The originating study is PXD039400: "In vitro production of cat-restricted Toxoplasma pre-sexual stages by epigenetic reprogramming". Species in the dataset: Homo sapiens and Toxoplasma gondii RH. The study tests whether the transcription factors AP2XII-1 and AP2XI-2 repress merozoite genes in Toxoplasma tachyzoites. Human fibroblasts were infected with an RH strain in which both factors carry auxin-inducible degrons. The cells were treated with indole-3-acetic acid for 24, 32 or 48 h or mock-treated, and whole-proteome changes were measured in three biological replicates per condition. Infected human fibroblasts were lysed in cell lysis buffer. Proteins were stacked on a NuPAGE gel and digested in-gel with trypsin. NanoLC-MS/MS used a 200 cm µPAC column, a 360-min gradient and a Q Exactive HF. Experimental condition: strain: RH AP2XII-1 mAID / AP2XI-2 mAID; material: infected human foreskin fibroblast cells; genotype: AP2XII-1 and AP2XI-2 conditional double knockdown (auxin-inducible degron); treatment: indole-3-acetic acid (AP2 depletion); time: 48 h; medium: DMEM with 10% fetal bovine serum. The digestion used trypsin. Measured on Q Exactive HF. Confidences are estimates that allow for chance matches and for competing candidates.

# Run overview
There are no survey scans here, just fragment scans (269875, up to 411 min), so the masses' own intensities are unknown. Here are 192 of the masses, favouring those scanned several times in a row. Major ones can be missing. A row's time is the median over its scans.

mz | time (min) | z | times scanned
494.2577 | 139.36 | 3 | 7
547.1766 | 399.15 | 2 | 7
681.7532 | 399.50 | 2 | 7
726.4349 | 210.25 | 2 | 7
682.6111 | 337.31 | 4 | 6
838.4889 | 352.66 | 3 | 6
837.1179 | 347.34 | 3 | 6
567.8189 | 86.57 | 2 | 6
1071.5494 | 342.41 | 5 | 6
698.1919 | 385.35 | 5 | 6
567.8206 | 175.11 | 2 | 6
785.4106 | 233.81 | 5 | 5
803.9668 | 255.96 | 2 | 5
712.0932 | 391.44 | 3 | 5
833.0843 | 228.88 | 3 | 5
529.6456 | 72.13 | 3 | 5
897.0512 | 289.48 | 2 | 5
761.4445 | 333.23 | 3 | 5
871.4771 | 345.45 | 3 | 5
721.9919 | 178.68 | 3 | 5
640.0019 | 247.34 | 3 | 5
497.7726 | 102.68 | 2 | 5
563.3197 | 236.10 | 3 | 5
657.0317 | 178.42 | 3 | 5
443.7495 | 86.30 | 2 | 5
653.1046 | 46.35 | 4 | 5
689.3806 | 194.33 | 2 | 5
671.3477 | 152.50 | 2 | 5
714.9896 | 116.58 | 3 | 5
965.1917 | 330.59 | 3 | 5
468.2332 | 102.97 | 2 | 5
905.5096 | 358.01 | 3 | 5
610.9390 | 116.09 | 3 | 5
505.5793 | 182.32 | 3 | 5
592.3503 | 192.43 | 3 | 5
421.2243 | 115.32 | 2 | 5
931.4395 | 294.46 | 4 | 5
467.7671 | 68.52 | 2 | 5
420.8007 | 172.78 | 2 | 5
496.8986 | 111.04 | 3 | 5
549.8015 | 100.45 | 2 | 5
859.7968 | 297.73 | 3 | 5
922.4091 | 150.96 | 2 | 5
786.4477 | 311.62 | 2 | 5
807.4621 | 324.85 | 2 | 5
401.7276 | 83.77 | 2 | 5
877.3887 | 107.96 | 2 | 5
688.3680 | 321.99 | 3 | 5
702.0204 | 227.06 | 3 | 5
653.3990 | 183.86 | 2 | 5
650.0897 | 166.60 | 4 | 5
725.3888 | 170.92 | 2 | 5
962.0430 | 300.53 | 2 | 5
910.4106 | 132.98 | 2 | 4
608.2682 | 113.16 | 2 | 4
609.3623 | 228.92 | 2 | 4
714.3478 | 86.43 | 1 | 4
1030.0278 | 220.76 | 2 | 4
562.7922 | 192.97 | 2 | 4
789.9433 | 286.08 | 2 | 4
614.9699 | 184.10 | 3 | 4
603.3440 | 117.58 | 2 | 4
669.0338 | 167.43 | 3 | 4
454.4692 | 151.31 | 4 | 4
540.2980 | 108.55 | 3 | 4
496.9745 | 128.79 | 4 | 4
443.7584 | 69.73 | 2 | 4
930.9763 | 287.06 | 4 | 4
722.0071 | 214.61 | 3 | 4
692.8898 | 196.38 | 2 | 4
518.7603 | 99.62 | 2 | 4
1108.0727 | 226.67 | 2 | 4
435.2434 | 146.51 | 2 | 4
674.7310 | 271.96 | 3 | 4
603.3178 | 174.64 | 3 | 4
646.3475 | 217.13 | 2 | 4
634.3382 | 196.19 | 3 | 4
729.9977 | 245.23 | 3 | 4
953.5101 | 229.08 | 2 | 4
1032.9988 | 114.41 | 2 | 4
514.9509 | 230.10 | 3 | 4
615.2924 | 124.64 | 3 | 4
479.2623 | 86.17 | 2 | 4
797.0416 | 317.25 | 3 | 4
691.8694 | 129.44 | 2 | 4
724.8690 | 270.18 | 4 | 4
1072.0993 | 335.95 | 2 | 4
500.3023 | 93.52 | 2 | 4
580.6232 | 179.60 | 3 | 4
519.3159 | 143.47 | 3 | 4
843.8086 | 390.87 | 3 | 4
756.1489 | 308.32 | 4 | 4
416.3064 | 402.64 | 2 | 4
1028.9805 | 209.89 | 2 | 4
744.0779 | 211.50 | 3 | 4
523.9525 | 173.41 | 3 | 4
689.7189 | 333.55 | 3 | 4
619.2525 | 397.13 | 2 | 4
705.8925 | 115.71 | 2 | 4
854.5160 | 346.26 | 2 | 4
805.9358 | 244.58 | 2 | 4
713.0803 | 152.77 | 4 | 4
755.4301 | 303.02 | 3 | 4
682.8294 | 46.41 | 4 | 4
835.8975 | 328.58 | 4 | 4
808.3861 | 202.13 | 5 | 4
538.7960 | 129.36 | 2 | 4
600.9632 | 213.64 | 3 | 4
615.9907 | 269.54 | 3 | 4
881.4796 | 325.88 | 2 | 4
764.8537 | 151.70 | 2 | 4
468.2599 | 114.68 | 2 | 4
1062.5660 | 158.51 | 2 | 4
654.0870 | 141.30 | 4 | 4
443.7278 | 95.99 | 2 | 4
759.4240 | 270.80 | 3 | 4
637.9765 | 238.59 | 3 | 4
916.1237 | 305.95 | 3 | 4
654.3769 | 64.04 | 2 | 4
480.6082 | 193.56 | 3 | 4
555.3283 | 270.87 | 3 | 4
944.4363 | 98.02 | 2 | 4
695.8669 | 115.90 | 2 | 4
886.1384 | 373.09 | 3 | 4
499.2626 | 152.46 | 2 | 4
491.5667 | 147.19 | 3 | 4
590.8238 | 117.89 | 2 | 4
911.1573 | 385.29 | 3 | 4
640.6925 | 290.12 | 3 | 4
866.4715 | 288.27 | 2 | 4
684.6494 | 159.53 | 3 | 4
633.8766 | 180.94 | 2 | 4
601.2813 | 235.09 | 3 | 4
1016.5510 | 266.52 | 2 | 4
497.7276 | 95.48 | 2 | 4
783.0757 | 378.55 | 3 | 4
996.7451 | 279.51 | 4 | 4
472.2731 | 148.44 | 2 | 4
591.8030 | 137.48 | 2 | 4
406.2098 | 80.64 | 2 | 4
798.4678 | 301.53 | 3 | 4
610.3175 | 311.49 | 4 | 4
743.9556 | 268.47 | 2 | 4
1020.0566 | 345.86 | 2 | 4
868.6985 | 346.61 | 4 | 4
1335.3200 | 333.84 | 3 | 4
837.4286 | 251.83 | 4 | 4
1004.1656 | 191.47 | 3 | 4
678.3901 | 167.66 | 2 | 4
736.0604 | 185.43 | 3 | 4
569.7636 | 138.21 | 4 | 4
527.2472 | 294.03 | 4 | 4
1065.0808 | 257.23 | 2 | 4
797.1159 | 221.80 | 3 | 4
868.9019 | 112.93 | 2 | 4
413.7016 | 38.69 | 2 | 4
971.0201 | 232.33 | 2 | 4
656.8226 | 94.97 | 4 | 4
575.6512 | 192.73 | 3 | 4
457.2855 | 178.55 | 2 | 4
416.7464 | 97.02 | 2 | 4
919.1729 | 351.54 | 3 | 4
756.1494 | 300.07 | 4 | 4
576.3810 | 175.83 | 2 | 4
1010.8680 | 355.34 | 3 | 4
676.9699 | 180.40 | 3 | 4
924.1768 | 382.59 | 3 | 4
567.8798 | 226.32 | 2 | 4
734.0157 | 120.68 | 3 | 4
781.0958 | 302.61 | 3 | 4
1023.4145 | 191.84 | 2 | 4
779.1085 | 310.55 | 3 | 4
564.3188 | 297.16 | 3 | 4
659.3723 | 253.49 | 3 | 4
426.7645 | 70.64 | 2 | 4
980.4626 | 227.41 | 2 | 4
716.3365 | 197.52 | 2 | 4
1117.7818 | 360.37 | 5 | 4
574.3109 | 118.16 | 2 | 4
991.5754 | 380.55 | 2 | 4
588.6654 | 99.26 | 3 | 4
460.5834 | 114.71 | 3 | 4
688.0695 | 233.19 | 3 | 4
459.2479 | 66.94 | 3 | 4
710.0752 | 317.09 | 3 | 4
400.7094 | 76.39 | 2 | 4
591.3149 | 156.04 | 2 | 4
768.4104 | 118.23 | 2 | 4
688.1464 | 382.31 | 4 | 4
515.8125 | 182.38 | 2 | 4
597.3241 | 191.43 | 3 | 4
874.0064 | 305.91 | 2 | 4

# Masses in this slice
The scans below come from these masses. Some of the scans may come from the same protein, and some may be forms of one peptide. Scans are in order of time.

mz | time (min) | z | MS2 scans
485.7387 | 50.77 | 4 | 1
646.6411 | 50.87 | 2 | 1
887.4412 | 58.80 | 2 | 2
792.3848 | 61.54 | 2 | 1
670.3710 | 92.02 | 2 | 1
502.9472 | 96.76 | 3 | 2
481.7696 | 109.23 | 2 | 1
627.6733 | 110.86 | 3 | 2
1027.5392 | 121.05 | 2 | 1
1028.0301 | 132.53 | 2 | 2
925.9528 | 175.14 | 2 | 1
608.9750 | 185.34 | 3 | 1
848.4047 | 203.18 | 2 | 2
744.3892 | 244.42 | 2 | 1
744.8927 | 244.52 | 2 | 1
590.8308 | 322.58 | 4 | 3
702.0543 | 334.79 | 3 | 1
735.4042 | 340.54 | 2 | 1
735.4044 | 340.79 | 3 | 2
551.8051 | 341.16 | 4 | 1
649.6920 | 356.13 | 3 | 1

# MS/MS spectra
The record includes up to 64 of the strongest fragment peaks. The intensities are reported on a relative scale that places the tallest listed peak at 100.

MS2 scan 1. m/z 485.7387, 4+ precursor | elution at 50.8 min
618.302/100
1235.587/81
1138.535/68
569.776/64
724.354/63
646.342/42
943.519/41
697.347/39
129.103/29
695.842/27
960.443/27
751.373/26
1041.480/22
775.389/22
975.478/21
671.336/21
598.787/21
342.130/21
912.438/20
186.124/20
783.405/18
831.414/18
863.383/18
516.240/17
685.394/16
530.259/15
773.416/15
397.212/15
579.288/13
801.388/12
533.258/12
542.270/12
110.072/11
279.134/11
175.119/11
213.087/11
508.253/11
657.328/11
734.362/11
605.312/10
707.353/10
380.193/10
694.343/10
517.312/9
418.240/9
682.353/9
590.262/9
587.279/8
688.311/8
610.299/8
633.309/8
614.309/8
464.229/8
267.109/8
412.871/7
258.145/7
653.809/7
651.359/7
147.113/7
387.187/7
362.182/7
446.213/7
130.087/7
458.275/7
Suggested sequence: TPDEMKPPEEHLQEEK at M+3, fairly confident
Labelled peaks: y(10)^2 618.302; y(10) 1235.587; y(9) 1138.535; y(9)^2 569.776; y(5) 646.342; y(1)-H2O 129.103; y(8) 1041.480; internal PDE 342.130; y(7) 912.438; y(6) 783.405; y(4)-NH3 516.240; y(4) 533.258; H immonium 110.072; internal EHLQ 508.253; internal EHL 380.193; y(11)^2 682.353; internal PPEEH 590.262; y(2)-H2O 258.145; y(1) 147.113; y(3)-H2O 387.187; internal EHL-H2O 362.182; y(1)-NH3 130.087

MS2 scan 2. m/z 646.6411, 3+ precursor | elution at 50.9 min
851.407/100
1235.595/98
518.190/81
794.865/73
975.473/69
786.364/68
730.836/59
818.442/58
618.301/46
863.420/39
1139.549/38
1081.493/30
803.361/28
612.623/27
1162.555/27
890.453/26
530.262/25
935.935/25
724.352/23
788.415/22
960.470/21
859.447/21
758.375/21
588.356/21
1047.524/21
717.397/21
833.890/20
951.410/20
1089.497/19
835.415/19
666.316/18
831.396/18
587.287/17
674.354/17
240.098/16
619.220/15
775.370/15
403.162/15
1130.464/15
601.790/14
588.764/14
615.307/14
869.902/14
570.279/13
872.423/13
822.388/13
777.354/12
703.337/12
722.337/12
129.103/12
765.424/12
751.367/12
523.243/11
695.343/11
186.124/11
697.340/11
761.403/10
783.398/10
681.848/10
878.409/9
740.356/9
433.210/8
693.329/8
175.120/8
Suggested sequence: TPDEMKPPEEHLQEEK at M+1, tentative
Labelled peaks: y(10) 1235.595; y(10)^2 618.301; y(15)^3 612.623; y(14)^2 869.902; b(14)-H2O^2 822.388; y(1)-H2O 129.103; y(6) 783.398; b(8)-H2O 878.409

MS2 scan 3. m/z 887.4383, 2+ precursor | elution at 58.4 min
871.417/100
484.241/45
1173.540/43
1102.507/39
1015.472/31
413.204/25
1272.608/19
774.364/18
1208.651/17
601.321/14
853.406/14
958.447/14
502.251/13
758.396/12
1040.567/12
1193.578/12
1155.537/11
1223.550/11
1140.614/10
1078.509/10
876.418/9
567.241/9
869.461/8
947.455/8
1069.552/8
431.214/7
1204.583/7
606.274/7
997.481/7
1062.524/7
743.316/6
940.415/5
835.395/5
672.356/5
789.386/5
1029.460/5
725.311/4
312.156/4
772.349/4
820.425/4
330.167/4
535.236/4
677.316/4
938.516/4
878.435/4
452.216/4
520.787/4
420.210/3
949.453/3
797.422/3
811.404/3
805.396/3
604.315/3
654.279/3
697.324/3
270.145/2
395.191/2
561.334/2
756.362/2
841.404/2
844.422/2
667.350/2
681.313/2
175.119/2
Suggested sequence: [+42.0106]-TSVTAVASGSPPAADDSAK, fairly confident
Labelled peaks: y(9) 871.417; b(5)-H2O 484.241; y(13) 1173.540; y(12) 1102.507; y(11) 1015.472; b(4)-H2O 413.204; y(14) 1272.608; y(8) 774.364; b(6) 601.321; y(9)-H2O 853.406; y(10) 958.447; b(5) 502.251; y(13)-H2O 1155.537; internal PPAADD 567.241; b(4) 431.214; y(6) 606.274; b(7) 672.356; b(3)-H2O 312.156; b(3) 330.167; y(5) 535.236; y(7) 677.316; internal PPAAD 452.216; y(4) 420.210

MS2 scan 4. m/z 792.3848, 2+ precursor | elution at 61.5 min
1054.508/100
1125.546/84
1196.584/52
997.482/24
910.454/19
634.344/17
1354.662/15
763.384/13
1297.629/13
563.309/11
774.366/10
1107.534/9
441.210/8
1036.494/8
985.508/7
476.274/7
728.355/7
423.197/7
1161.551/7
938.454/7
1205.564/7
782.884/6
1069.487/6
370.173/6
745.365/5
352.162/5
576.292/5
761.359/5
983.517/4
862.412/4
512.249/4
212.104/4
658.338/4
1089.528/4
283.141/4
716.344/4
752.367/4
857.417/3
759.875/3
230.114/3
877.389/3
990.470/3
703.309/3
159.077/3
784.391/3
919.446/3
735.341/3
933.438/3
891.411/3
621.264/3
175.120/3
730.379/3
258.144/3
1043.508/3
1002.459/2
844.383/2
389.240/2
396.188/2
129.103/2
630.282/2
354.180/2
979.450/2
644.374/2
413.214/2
Suggested sequence: SAAGTAAGSFEASSLEK, confident
Labelled peaks: y(10) 1054.508; y(11) 1125.546; y(12) 1196.584; y(9) 997.482; y(8) 910.454; y(6) 634.344; y(14) 1354.662; y(7) 763.384; y(13) 1297.629; y(5) 563.309; y(11)-H2O 1107.534; b(6)-H2O 441.210; y(10)-H2O 1036.494; y(4) 476.274; b(5)-H2O 370.173; y(7)-H2O 745.365; b(7)-H2O 512.249; b(3)-H2O 212.104; b(3) 230.114; b(2) 159.077; y(2)-H2O 258.144; y(3) 389.240; y(1)-H2O 129.103

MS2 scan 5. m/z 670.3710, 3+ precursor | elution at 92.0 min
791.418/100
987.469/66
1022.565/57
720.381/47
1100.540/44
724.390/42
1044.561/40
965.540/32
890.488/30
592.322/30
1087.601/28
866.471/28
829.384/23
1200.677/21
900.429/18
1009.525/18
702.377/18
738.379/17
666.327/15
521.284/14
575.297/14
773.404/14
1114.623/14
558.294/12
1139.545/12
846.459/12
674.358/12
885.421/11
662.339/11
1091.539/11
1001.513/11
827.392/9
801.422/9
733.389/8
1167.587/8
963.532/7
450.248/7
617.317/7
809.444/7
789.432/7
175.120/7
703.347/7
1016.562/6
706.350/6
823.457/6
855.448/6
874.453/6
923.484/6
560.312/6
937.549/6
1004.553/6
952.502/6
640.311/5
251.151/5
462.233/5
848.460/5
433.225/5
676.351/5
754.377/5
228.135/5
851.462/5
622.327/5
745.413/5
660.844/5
Suggested sequence: KLHETSLGVGPVAQAAFQR, confident
Labelled peaks: y(7) 791.418; b(10) 1022.565; y(6) 720.381; y(10) 1044.561; b(9) 965.540; y(8) 890.488; y(5) 592.322; b(8) 866.471; b(12)-H2O 1200.677; y(4) 521.284; y(5)-NH3 575.297; y(3) 450.248; y(1) 175.120; y(6)-NH3 703.347; b(11)^2 560.312; a(9) 937.549; b(10)-H2O 1004.553; internal LH 251.151; b(8)-H2O 848.460; y(3)-NH3 433.225
Probably co-isolated: GLGTGTLYIAESR/2 at m/z 669.36, with b(3) 228.135; y(4) 462.233; y(6) 738.379; y(7) 851.462

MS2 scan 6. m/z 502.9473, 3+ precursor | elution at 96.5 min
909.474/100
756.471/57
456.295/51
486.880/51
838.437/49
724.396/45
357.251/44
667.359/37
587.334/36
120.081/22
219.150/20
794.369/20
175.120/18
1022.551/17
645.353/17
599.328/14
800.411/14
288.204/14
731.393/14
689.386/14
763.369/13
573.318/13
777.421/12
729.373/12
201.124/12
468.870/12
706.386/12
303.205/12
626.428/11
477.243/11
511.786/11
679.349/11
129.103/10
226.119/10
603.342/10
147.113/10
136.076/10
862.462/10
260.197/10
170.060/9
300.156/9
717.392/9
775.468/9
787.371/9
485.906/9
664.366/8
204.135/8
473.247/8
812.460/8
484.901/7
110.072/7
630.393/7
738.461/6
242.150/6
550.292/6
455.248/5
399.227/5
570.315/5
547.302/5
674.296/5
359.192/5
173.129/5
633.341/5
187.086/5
Suggested sequence: IQATALANHMPALR, confident
Labelled peaks: y(8) 909.474; y(4) 456.295; y(7) 838.437; y(6) 724.396; y(5) 587.334; y(1) 175.120; y(9) 1022.551; y(2) 288.204; y(9)^2 511.786; H immonium 110.072; b(2) 242.150; y(8)^2 455.248; y(5)-NH3 570.315; y(10)^2 547.302; y(12)^2 633.341

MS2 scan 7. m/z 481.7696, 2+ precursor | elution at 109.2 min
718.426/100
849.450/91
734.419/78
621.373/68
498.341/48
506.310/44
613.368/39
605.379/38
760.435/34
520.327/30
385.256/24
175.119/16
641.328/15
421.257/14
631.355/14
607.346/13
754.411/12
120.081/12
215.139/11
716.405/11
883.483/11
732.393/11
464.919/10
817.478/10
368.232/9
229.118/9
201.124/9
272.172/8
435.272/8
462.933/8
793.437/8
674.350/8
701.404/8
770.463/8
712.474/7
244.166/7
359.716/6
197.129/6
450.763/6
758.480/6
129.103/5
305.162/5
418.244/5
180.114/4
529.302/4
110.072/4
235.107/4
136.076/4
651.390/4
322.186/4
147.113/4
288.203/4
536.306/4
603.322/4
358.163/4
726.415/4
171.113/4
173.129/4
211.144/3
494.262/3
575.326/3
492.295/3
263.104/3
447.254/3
Suggested sequence: LDEVAFLR, confident
Labelled peaks: y(7) 849.450; y(6) 734.419; y(4) 506.310; y(5) 605.379; y(1) 175.119; F immonium 120.081; y(6)-H2O 716.405; b(2) 229.118; a(2) 201.124; y(3) 435.272; y(3)-NH3 418.244; y(2) 288.203; b(3) 358.163

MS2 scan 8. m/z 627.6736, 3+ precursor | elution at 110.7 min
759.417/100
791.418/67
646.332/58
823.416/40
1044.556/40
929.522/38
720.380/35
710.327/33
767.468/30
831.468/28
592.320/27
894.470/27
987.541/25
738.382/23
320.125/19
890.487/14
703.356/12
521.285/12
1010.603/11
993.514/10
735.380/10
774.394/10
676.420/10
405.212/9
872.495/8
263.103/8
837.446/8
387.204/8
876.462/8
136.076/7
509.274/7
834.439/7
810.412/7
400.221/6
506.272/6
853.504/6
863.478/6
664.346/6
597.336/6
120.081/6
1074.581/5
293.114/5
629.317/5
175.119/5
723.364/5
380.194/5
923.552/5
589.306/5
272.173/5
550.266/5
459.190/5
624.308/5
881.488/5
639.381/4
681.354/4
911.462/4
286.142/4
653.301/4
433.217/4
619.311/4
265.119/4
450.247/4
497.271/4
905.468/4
Against scan 5, this peptide measures about 128.09 Da lighter. The peaks in common include that scan's y(1), y(3), y(4), y(5), y(6), y(7), y(8) and y(10). Moved by the same mass: scan 5's b(8) to 738.382 (b(7) here), b(9) to 837.446 (b(8) here), b(10) to 894.470 (b(9) here).
Suggested sequence: LHETSLGVGPVAQAAFQR, confident
Labelled peaks: y(7) 791.418; y(10) 1044.556; y(6) 720.380; y(5) 592.320; b(9) 894.470; y(9) 987.541; b(7) 738.382; y(8) 890.487; y(6)-NH3 703.356; y(4) 521.285; y(7)-NH3 774.394; b(8) 837.446; b(9)-H2O 876.462; F immonium 120.081; y(1) 175.119; b(3) 380.194; b(5)-H2O 550.266; b(6) 681.354; y(3)-NH3 433.217; y(3) 450.247
Probably co-isolated: FDGILGM[+15.9949]AYPR/2 at m/z 628.31, with b(2) 263.103; y(2) 272.173; b(3) 320.125; y(4) 506.272; y(6) 710.327; y(7) 823.416

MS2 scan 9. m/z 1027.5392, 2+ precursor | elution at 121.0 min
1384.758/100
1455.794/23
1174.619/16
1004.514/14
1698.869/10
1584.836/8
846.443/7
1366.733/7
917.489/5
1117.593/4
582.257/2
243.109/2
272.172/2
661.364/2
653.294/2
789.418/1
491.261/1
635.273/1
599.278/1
Suggested sequence: NGALNEAPLGLSAGGAGISAASR, confident
Labelled peaks: y(16) 1384.758; y(17) 1455.794; y(14) 1174.619; y(12) 1004.514; y(19) 1698.869; y(18) 1584.836; y(10) 846.443; y(11) 917.489; y(13) 1117.593; b(6)-NH3 582.257; b(3) 243.109; y(7) 661.364; b(7)-NH3 653.294; y(9) 789.418; y(5) 491.261; b(6) 599.278

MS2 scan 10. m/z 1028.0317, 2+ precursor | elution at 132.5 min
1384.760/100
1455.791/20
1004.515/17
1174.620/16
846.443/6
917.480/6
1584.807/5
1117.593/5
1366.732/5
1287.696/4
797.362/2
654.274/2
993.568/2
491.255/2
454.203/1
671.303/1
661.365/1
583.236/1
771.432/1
Suggested sequence: S[+27.9949]GALNEAPLGLSAGGAGISAASR, tentative; else [+27.9949]-SGALNEAPLGLSAGGAGISAASR, doubtful
Positional isomers that this scan does not fully resolve.
Labelled peaks (top candidate): y(16) 1384.760; y(17) 1455.791; y(12) 1004.515; y(14) 1174.620; y(10) 846.443; y(11) 917.480; y(18) 1584.807; y(13) 1117.593; y(16)-H2O 1366.732; y(15) 1287.696; b(7)-NH3 654.274; y(5) 491.255; b(7) 671.303; y(7) 661.365; b(6)-NH3 583.236

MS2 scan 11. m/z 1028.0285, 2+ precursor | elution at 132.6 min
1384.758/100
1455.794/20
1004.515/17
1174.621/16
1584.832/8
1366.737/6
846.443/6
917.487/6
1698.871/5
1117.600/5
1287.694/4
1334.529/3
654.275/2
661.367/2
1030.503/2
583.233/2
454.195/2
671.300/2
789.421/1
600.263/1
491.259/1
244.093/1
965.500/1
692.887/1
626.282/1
Suggested sequence: S[+27.9949]GALNEAPLGLSAGGAGISAASR, leaning; else [+27.9949]-SGALNEAPLGLSAGGAGISAASR, doubtful
Positional isomers that this scan does not fully resolve.
Labelled peaks (top candidate): y(16) 1384.758; y(17) 1455.794; y(12) 1004.515; y(14) 1174.621; y(18) 1584.832; y(16)-H2O 1366.737; y(10) 846.443; y(11) 917.487; y(19) 1698.871; y(13) 1117.600; y(15) 1287.694; b(7)-NH3 654.275; y(7) 661.367; b(6)-NH3 583.233; b(5)-NH3 454.195; b(7) 671.300; y(9) 789.421; b(6) 600.263; y(5) 491.259; b(3) 244.093; y(16)^2 692.887

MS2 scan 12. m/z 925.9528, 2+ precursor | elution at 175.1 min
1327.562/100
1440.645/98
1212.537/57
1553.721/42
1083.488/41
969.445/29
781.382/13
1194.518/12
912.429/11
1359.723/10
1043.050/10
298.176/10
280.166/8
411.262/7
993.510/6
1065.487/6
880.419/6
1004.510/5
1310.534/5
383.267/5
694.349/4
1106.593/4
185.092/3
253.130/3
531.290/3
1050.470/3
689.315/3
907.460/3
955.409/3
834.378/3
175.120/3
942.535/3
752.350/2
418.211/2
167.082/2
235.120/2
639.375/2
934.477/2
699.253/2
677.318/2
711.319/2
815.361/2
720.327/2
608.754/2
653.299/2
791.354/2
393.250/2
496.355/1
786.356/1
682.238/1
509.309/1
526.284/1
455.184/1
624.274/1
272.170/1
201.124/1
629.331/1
Suggested sequence: PSLLLDENGMSYLQDR, confident
Labelled peaks: y(11) 1327.562; y(12) 1440.645; y(10) 1212.537; y(13) 1553.721; y(9) 1083.488; y(8) 969.445; y(6) 781.382; y(10)-H2O 1194.518; y(7) 912.429; b(3) 298.176; b(3)-H2O 280.166; b(4) 411.262; y(9)-H2O 1065.487; y(11)-NH3 1310.534; a(4) 383.267; y(5) 694.349; b(2) 185.092; y(4) 531.290; y(1) 175.120; y(3) 418.211; b(2)-H2O 167.082; b(6) 639.375; y(5)-NH3 677.318; b(4)-H2O 393.250; internal SL 201.124

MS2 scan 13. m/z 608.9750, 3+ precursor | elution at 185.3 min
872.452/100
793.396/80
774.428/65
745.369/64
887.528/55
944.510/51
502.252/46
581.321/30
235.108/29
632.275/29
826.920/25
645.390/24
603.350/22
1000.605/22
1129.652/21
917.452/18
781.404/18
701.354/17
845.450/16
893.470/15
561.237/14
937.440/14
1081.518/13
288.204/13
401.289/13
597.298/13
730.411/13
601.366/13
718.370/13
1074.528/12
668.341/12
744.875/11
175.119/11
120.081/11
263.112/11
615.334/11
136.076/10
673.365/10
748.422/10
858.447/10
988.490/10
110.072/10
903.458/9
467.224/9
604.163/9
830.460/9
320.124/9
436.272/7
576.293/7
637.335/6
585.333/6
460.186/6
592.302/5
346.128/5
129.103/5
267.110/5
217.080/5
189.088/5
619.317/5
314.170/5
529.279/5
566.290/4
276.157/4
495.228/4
Suggested sequence: DFSESEEILEELQKK at M+1, confident
Labelled peaks: y(6) 774.428; y(7) 887.528; a(2) 235.108; y(5) 645.390; y(8) 1000.605; y(9) 1129.652; y(13)^2 781.404; F immonium 120.081; y(11)^2 673.365; y(1)-H2O 129.103

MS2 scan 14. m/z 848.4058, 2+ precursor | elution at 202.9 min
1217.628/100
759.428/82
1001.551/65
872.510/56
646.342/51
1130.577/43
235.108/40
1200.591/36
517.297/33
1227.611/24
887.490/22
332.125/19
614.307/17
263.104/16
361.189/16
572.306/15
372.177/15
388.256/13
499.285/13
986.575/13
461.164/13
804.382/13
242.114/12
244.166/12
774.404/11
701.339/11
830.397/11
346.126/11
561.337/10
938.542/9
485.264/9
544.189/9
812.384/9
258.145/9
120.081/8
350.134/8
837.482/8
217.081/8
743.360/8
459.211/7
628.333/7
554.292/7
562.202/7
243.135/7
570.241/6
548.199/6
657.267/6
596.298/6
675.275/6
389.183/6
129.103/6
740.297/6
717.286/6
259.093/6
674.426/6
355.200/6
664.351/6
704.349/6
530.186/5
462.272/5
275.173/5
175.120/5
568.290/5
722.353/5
Suggested sequence: DFSESEEILEELQK, confident
Labelled peaks: y(10) 1217.628; y(6) 759.428; y(8) 1001.551; y(7) 872.510; y(5) 646.342; a(2) 235.108; y(10)-NH3 1200.591; y(4) 517.297; b(3)-H2O 332.125; b(2) 263.104; internal EEI 372.177; y(3) 388.256; y(4)-H2O 499.285; b(4)-H2O 461.164; internal ESE 346.126; internal EEIL 485.264; y(2)-NH3 258.145; F immonium 120.081; b(3) 350.134; internal SE 217.081; internal SEEI 459.211; y(5)-H2O 628.333; internal EI 243.135; b(5)-H2O 548.199; y(1)-H2O 129.103; internal EE 259.093; y(2) 275.173

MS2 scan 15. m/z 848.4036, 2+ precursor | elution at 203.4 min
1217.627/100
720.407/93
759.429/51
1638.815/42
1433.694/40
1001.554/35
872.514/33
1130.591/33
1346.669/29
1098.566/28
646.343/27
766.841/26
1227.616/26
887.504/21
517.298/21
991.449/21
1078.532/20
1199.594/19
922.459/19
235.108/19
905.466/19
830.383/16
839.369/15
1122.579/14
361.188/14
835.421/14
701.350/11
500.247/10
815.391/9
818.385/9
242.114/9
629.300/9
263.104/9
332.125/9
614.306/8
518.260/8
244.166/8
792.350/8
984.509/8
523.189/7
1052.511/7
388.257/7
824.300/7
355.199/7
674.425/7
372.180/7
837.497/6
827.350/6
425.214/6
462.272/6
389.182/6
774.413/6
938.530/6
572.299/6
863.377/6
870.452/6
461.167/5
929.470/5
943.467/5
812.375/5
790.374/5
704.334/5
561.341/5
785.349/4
Same precursor as scan 14 and at about the same time. Recurring here: that scan's b(2), y(3), y(4), y(5), y(6), y(7), y(8) and y(10).
Suggested sequence: DFSESEEILEELQK, confident
Labelled peaks: y(10) 1217.627; y(6) 759.429; y(12) 1433.694; y(8) 1001.554; y(7) 872.514; y(9) 1130.591; y(11) 1346.669; y(5) 646.343; y(4) 517.298; a(2) 235.108; b(2) 263.104; b(3)-H2O 332.125; y(3) 388.257; b(7) 824.300; internal EEI 372.180; b(4)-H2O 461.167

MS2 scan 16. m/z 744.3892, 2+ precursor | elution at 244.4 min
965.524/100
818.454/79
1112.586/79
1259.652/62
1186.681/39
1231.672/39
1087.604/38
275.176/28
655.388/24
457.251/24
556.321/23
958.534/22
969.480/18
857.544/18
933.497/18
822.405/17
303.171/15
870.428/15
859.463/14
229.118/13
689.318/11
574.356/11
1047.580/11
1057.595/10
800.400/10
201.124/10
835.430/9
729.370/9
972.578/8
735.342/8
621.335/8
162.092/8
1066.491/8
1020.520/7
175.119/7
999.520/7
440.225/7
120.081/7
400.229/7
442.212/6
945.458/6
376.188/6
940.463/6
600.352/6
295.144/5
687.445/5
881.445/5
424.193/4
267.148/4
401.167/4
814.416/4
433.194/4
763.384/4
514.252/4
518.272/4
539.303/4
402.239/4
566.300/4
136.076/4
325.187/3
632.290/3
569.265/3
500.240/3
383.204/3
Suggested sequence: VEFFFYVVGPQR, confident
Labelled peaks: y(8) 965.524; y(7) 818.454; y(9) 1112.586; y(10) 1259.652; y(6) 655.388; y(4) 457.251; y(5) 556.321; b(2) 229.118; a(2) 201.124; y(1) 175.119; y(4)-NH3 440.225; F immonium 120.081; y(3) 400.229; internal FFF 442.212; b(3) 376.188; internal FF 295.144; internal FF-CO 267.148; Y immonium 136.076; y(3)-NH3 383.204

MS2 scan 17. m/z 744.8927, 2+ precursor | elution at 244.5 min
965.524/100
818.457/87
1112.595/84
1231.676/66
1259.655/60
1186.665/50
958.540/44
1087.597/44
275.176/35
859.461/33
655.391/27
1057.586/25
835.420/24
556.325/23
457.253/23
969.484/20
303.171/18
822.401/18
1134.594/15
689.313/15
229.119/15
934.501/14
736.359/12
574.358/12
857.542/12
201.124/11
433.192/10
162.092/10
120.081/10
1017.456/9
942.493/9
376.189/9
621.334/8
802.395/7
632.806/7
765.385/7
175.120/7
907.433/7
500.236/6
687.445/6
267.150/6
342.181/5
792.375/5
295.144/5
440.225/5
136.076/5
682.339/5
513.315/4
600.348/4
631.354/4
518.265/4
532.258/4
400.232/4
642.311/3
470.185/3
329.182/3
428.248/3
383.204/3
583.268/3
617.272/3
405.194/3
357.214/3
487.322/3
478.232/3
Suggested sequence: VEFFFYVVGPQR at M+1, confident
Labelled peaks: y(8) 965.524; y(7) 818.457; y(9) 1112.595; y(10) 1259.655; y(6) 655.391; y(5) 556.325; y(4) 457.253; b(2) 229.119; a(2) 201.124; F immonium 120.081; b(3) 376.189; y(1) 175.120; internal FF-CO 267.150; internal FF 295.144; y(4)-NH3 440.225; Y immonium 136.076; y(3) 400.232; y(3)-NH3 383.204

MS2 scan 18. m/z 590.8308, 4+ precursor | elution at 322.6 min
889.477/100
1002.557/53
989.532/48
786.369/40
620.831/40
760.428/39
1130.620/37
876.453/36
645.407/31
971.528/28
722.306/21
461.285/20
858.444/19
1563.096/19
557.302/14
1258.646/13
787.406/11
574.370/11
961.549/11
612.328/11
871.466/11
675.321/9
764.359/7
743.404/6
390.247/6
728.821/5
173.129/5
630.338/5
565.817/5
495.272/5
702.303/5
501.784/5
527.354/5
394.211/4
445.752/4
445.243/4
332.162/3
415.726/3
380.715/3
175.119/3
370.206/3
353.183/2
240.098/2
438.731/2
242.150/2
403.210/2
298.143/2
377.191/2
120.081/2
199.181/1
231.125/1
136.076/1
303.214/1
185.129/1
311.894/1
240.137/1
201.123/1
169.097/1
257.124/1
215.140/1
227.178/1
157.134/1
Suggested sequence: EKHPEALALLQQIEDALASKR, confident
Labelled peaks: y(8) 889.477; y(9) 1002.557; b(9) 989.532; y(11)-H2O^2 620.831; y(7) 760.428; y(10) 1130.620; b(8) 876.453; y(6) 645.407; b(9)-H2O 971.528; y(4) 461.285; b(15)^2 858.444; y(10)-NH3^2 557.302; b(7)-H2O 787.406; y(5) 574.370; a(9) 961.549; y(8)-H2O 871.466; b(6)-NH3 675.321; y(7)-NH3 743.404; y(3) 390.247; y(10)^2 565.817; b(9)^2 495.272; y(9)^2 501.784; b(7)-H2O^2 394.211; y(8)^2 445.243; y(7)^2 380.715; y(1) 175.119; internal LQQ 370.206; b(8)^2 438.731; internal LQ 242.150; b(7)^2 403.210; internal PEA 298.143; b(3)-H2O 377.191; internal LL-CO 199.181; y(2) 303.214; internal AL 185.129; b(2)-H2O 240.137; internal QQ 257.124; internal LL 227.178; internal AL-CO 157.134

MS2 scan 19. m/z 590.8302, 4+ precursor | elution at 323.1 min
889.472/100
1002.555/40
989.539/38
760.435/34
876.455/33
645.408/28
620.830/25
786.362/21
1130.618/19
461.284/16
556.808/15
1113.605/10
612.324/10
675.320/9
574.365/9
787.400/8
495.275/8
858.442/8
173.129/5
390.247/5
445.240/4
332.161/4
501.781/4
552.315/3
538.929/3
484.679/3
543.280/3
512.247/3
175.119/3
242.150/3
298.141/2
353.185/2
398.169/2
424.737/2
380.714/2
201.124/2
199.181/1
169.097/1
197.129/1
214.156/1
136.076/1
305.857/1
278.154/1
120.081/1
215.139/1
The same precursor as scan 18. Recurring here: scan 18's y(6), y(7), y(7)^2, y(8), y(8)^2, y(9), y(9)^2 and y(10).
Suggested sequence: EKHPEALALLQQIEDALASKR, confident
Labelled peaks: y(8) 889.472; y(9) 1002.555; b(9) 989.539; y(7) 760.435; b(8) 876.455; y(6) 645.408; y(11)-H2O^2 620.830; y(10) 1130.618; y(4) 461.284; y(10)-H2O^2 556.808; y(10)-NH3 1113.605; b(6)-NH3 675.320; y(5) 574.365; b(7)-H2O 787.400; b(9)^2 495.275; b(15)^2 858.442; y(3) 390.247; y(8)^2 445.240; y(9)^2 501.781; y(1) 175.119; internal LQ 242.150; internal PEA 298.141; y(7)^2 380.714; internal LQ-CO 214.156

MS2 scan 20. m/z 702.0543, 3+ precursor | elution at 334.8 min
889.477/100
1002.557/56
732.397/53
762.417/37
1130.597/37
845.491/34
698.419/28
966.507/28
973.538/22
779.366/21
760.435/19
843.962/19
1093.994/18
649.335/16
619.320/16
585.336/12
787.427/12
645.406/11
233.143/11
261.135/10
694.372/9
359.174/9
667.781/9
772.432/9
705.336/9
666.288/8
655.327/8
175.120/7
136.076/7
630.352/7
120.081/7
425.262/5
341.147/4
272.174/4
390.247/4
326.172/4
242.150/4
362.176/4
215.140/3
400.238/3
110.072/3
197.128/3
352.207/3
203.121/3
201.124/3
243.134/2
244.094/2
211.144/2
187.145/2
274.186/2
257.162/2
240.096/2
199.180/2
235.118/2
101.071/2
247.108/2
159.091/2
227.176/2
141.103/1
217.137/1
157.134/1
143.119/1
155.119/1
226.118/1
Suggested sequence: HPEALALLQQ[+0.9840]IEDALASKR, tentative; else HPEALALLQQIEDALASKR at M+1, doubtful; else HPEALALLQ[+0.9840]QIEDALASKR, doubtful
A deamidated peptide is hard to tell from a heavier isotope of the unmodified one.
Labelled peaks (top candidate): y(8) 889.477; y(9) 1002.557; b(7) 732.397; b(8) 845.491; b(9) 973.538; y(7) 760.435; b(6) 619.320; y(6) 645.406; y(1) 175.120; y(3) 390.247; internal LQ 242.150; internal Q[+0.9840]I-CO 215.140; H immonium 110.072; internal Q[+0.9840]I 243.134; internal LL-CO 199.180; b(2) 235.118; Q immonium 101.071; internal LL 227.176

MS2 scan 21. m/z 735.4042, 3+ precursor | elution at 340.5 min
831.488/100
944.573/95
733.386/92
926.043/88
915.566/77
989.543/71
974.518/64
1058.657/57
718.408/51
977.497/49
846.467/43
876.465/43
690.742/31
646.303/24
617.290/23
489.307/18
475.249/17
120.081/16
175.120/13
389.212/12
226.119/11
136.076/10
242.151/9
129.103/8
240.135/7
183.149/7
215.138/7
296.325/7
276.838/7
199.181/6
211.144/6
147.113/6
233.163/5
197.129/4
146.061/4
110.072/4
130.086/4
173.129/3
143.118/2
Relative to scan 19, the neutral mass is about 156.10 Da lighter. Recurring here: that scan's b(8) and b(9). Moved by the same mass: scan 19's y(6) to 489.307 (y(5) here), y(8) to 733.386 (y(7) here), y(9) to 846.467 (y(8) here), y(10) to 974.518 (y(9) here).
Suggested sequence: EKHPEALALLQQIEDALASK, fairly confident
Labelled peaks: y(7) 733.386; b(9) 989.543; y(9) 974.518; y(8) 846.467; b(8) 876.465; y(5) 489.307; y(1)-H2O 129.103; b(2)-H2O 240.135; y(1) 147.113; H immonium 110.072; y(1)-NH3 130.086

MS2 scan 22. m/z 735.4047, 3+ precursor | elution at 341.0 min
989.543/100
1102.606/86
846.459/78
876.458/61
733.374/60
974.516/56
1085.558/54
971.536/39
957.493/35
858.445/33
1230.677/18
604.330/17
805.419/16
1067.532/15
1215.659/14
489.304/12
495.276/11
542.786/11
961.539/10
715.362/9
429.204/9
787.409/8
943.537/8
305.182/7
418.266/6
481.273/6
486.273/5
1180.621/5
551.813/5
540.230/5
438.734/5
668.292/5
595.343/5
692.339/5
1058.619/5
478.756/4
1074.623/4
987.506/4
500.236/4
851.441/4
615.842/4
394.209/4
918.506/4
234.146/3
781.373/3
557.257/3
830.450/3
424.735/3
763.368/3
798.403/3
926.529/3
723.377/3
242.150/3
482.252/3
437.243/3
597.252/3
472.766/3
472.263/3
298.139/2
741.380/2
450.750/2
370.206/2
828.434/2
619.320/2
Same precursor as scan 21. Recurring here: that scan's b(8), b(9), y(5), y(7), y(8) and y(9).
Suggested sequence: EKHPEALALLQQIEDALASK, confident
Labelled peaks: b(9) 989.543; precursor^2 1102.606; y(8) 846.459; b(8) 876.458; y(7) 733.374; y(9) 974.516; y(10)-NH3 1085.558; b(9)-H2O 971.536; y(9)-NH3 957.493; b(15)^2 858.445; b(11) 1230.677; y(6) 604.330; b(7) 805.419; y(11) 1215.659; y(5) 489.304; b(9)^2 495.276; y(10)-H2O^2 542.786; y(7)-H2O 715.362; b(7)-H2O 787.409; y(3) 305.182; y(4) 418.266; b(9)-H2O^2 486.273; b(10)^2 551.813; b(8)^2 438.734; internal PEALAL 595.343; b(6) 692.339; y(9)-H2O^2 478.756; b(11)^2 615.842; b(7)-H2O^2 394.209; y(2) 234.146; internal LQ 242.150; internal PEA 298.139; internal LQQ 370.206

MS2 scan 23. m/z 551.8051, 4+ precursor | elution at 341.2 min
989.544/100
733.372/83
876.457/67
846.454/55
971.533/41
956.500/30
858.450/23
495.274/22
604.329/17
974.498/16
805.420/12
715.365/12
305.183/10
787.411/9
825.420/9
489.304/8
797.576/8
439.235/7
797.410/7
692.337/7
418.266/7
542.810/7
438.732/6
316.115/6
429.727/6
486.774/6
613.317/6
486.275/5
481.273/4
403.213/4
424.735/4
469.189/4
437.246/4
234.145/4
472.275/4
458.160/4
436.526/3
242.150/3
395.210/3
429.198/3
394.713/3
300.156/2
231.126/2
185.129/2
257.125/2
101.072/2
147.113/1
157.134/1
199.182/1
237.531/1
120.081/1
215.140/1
Same neutral mass as scan 21, at another charge. The peaks in common include that scan's b(8), b(9), y(1), y(5), y(7) and y(8).
Suggested sequence: EKHPEALALLQQIEDALASK, confident
Labelled peaks: b(9) 989.544; y(7) 733.372; b(8) 876.457; y(8) 846.454; b(9)-H2O 971.533; y(9)-H2O 956.500; b(15)^2 858.450; b(9)^2 495.274; y(6) 604.329; b(7) 805.420; y(7)-H2O 715.365; y(3) 305.183; b(7)-H2O 787.411; y(5) 489.304; b(6) 692.337; y(4) 418.266; b(10)-H2O^2 542.810; b(8)^2 438.732; internal EDA 316.115; b(8)-H2O^2 429.727; b(7)^2 403.213; y(2) 234.145; y(5)-NH3 472.275; internal LQ 242.150; internal IEDA 429.198; internal DAL 300.156; internal AL 185.129; internal QQ 257.125; Q immonium 101.072; y(1) 147.113; internal AL-CO 157.134

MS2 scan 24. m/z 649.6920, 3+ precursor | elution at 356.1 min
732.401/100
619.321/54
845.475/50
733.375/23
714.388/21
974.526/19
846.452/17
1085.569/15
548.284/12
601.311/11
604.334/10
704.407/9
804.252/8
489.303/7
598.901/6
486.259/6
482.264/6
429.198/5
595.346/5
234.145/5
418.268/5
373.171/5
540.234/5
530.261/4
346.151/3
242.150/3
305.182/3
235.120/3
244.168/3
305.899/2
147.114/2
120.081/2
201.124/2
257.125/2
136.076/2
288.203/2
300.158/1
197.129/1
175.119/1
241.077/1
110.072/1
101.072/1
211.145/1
Relative to scan 21, the neutral mass is about 257.14 Da lighter. Shared peaks include scan 21's y(1), y(5), y(7), y(8) and y(9). Shifted by that mass: that scan's b(8) to 619.321 (b(6) here), b(9) to 732.401 (b(7) here).
Suggested sequence: HPEALALLQQIEDALASK, confident
Labelled peaks: b(7) 732.401; b(6) 619.321; b(8) 845.475; y(7) 733.375; b(7)-H2O 714.388; y(9) 974.526; y(8) 846.452; y(10)-NH3 1085.569; b(5) 548.284; b(6)-H2O 601.311; y(6) 604.334; a(7) 704.407; y(5) 489.303; internal PEALA 482.264; internal IEDA 429.198; internal PEALAL 595.346; y(2) 234.145; y(4) 418.268; b(3)-H2O 346.151; internal LQ 242.150; y(3) 305.182; b(2) 235.120; y(1) 147.114; y(4)-NH3^2 201.124; internal QQ 257.125; internal DAL 300.158; H immonium 110.072; Q immonium 101.072

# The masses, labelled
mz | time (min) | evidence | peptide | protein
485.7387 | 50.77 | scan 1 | TPDEMKPPEEHLQEEK at M+3 | PCI domain-containing protein (B6KP08)
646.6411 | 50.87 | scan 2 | TPDEMKPPEEHLQEEK at M+1 (only a guess) | PCI domain-containing protein (B6KP08), if the peptide is right
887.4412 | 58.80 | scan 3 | [+42.0106]-TSVTAVASGSPPAADDSAK | PCI domain-containing protein (B6KP08)
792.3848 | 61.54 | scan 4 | SAAGTAAGSFEASSLEK | PCI domain-containing protein (B6KP08)
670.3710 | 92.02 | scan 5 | KLHETSLGVGPVAQAAFQR | PCI domain-containing protein (B6KP08)
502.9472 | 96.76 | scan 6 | IQATALANHMPALR | PCI domain-containing protein (B6KP08)
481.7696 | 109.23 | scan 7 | LDEVAFLR | PCI domain-containing protein (B6KP08)
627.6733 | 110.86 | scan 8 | LHETSLGVGPVAQAAFQR | PCI domain-containing protein (B6KP08)
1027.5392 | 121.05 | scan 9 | NGALNEAPLGLSAGGAGISAASR | a variant or close relative of PCI domain-containing protein (B6KP08)
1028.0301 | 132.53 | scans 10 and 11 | S[+27.9949]GALNEAPLGLSAGGAGISAASR (uncertain) | PCI domain-containing protein (B6KP08), if the peptide is right
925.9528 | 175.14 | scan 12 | PSLLLDENGMSYLQDR | PCI domain-containing protein (B6KP08)
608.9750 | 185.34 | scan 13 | DFSESEEILEELQKK at M+1 | PCI domain-containing protein (B6KP08)
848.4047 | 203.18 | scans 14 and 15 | DFSESEEILEELQK | PCI domain-containing protein (B6KP08)
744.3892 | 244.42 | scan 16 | VEFFFYVVGPQR | PCI domain-containing protein (B6KP08)
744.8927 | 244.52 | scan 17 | VEFFFYVVGPQR at M+1 | PCI domain-containing protein (B6KP08)
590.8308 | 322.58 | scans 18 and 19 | EKHPEALALLQQIEDALASKR | PCI domain-containing protein (B6KP08)
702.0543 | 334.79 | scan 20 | HPEALALLQQ[+0.9840]IEDALASKR (uncertain) | PCI domain-containing protein (B6KP08)
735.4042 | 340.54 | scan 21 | EKHPEALALLQQIEDALASK | PCI domain-containing protein (B6KP08)
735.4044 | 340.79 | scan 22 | EKHPEALALLQQIEDALASK | PCI domain-containing protein (B6KP08)
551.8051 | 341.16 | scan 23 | EKHPEALALLQQIEDALASK | PCI domain-containing protein (B6KP08)
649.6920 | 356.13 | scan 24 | HPEALALLQQIEDALASK | PCI domain-containing protein (B6KP08)

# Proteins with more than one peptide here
- Scans 1, 3, 4, 5, 6, 7, 8, 9, 12, 13, 14, 15, 16, 17, 18, 19, 20, 21, 22, 23 and 24: 16 peptides of PCI domain-containing protein (BN1205_040520, B6KP08, Toxoplasma gondii) or of its close relatives. Scans 2, 10 and 11 may belong here too.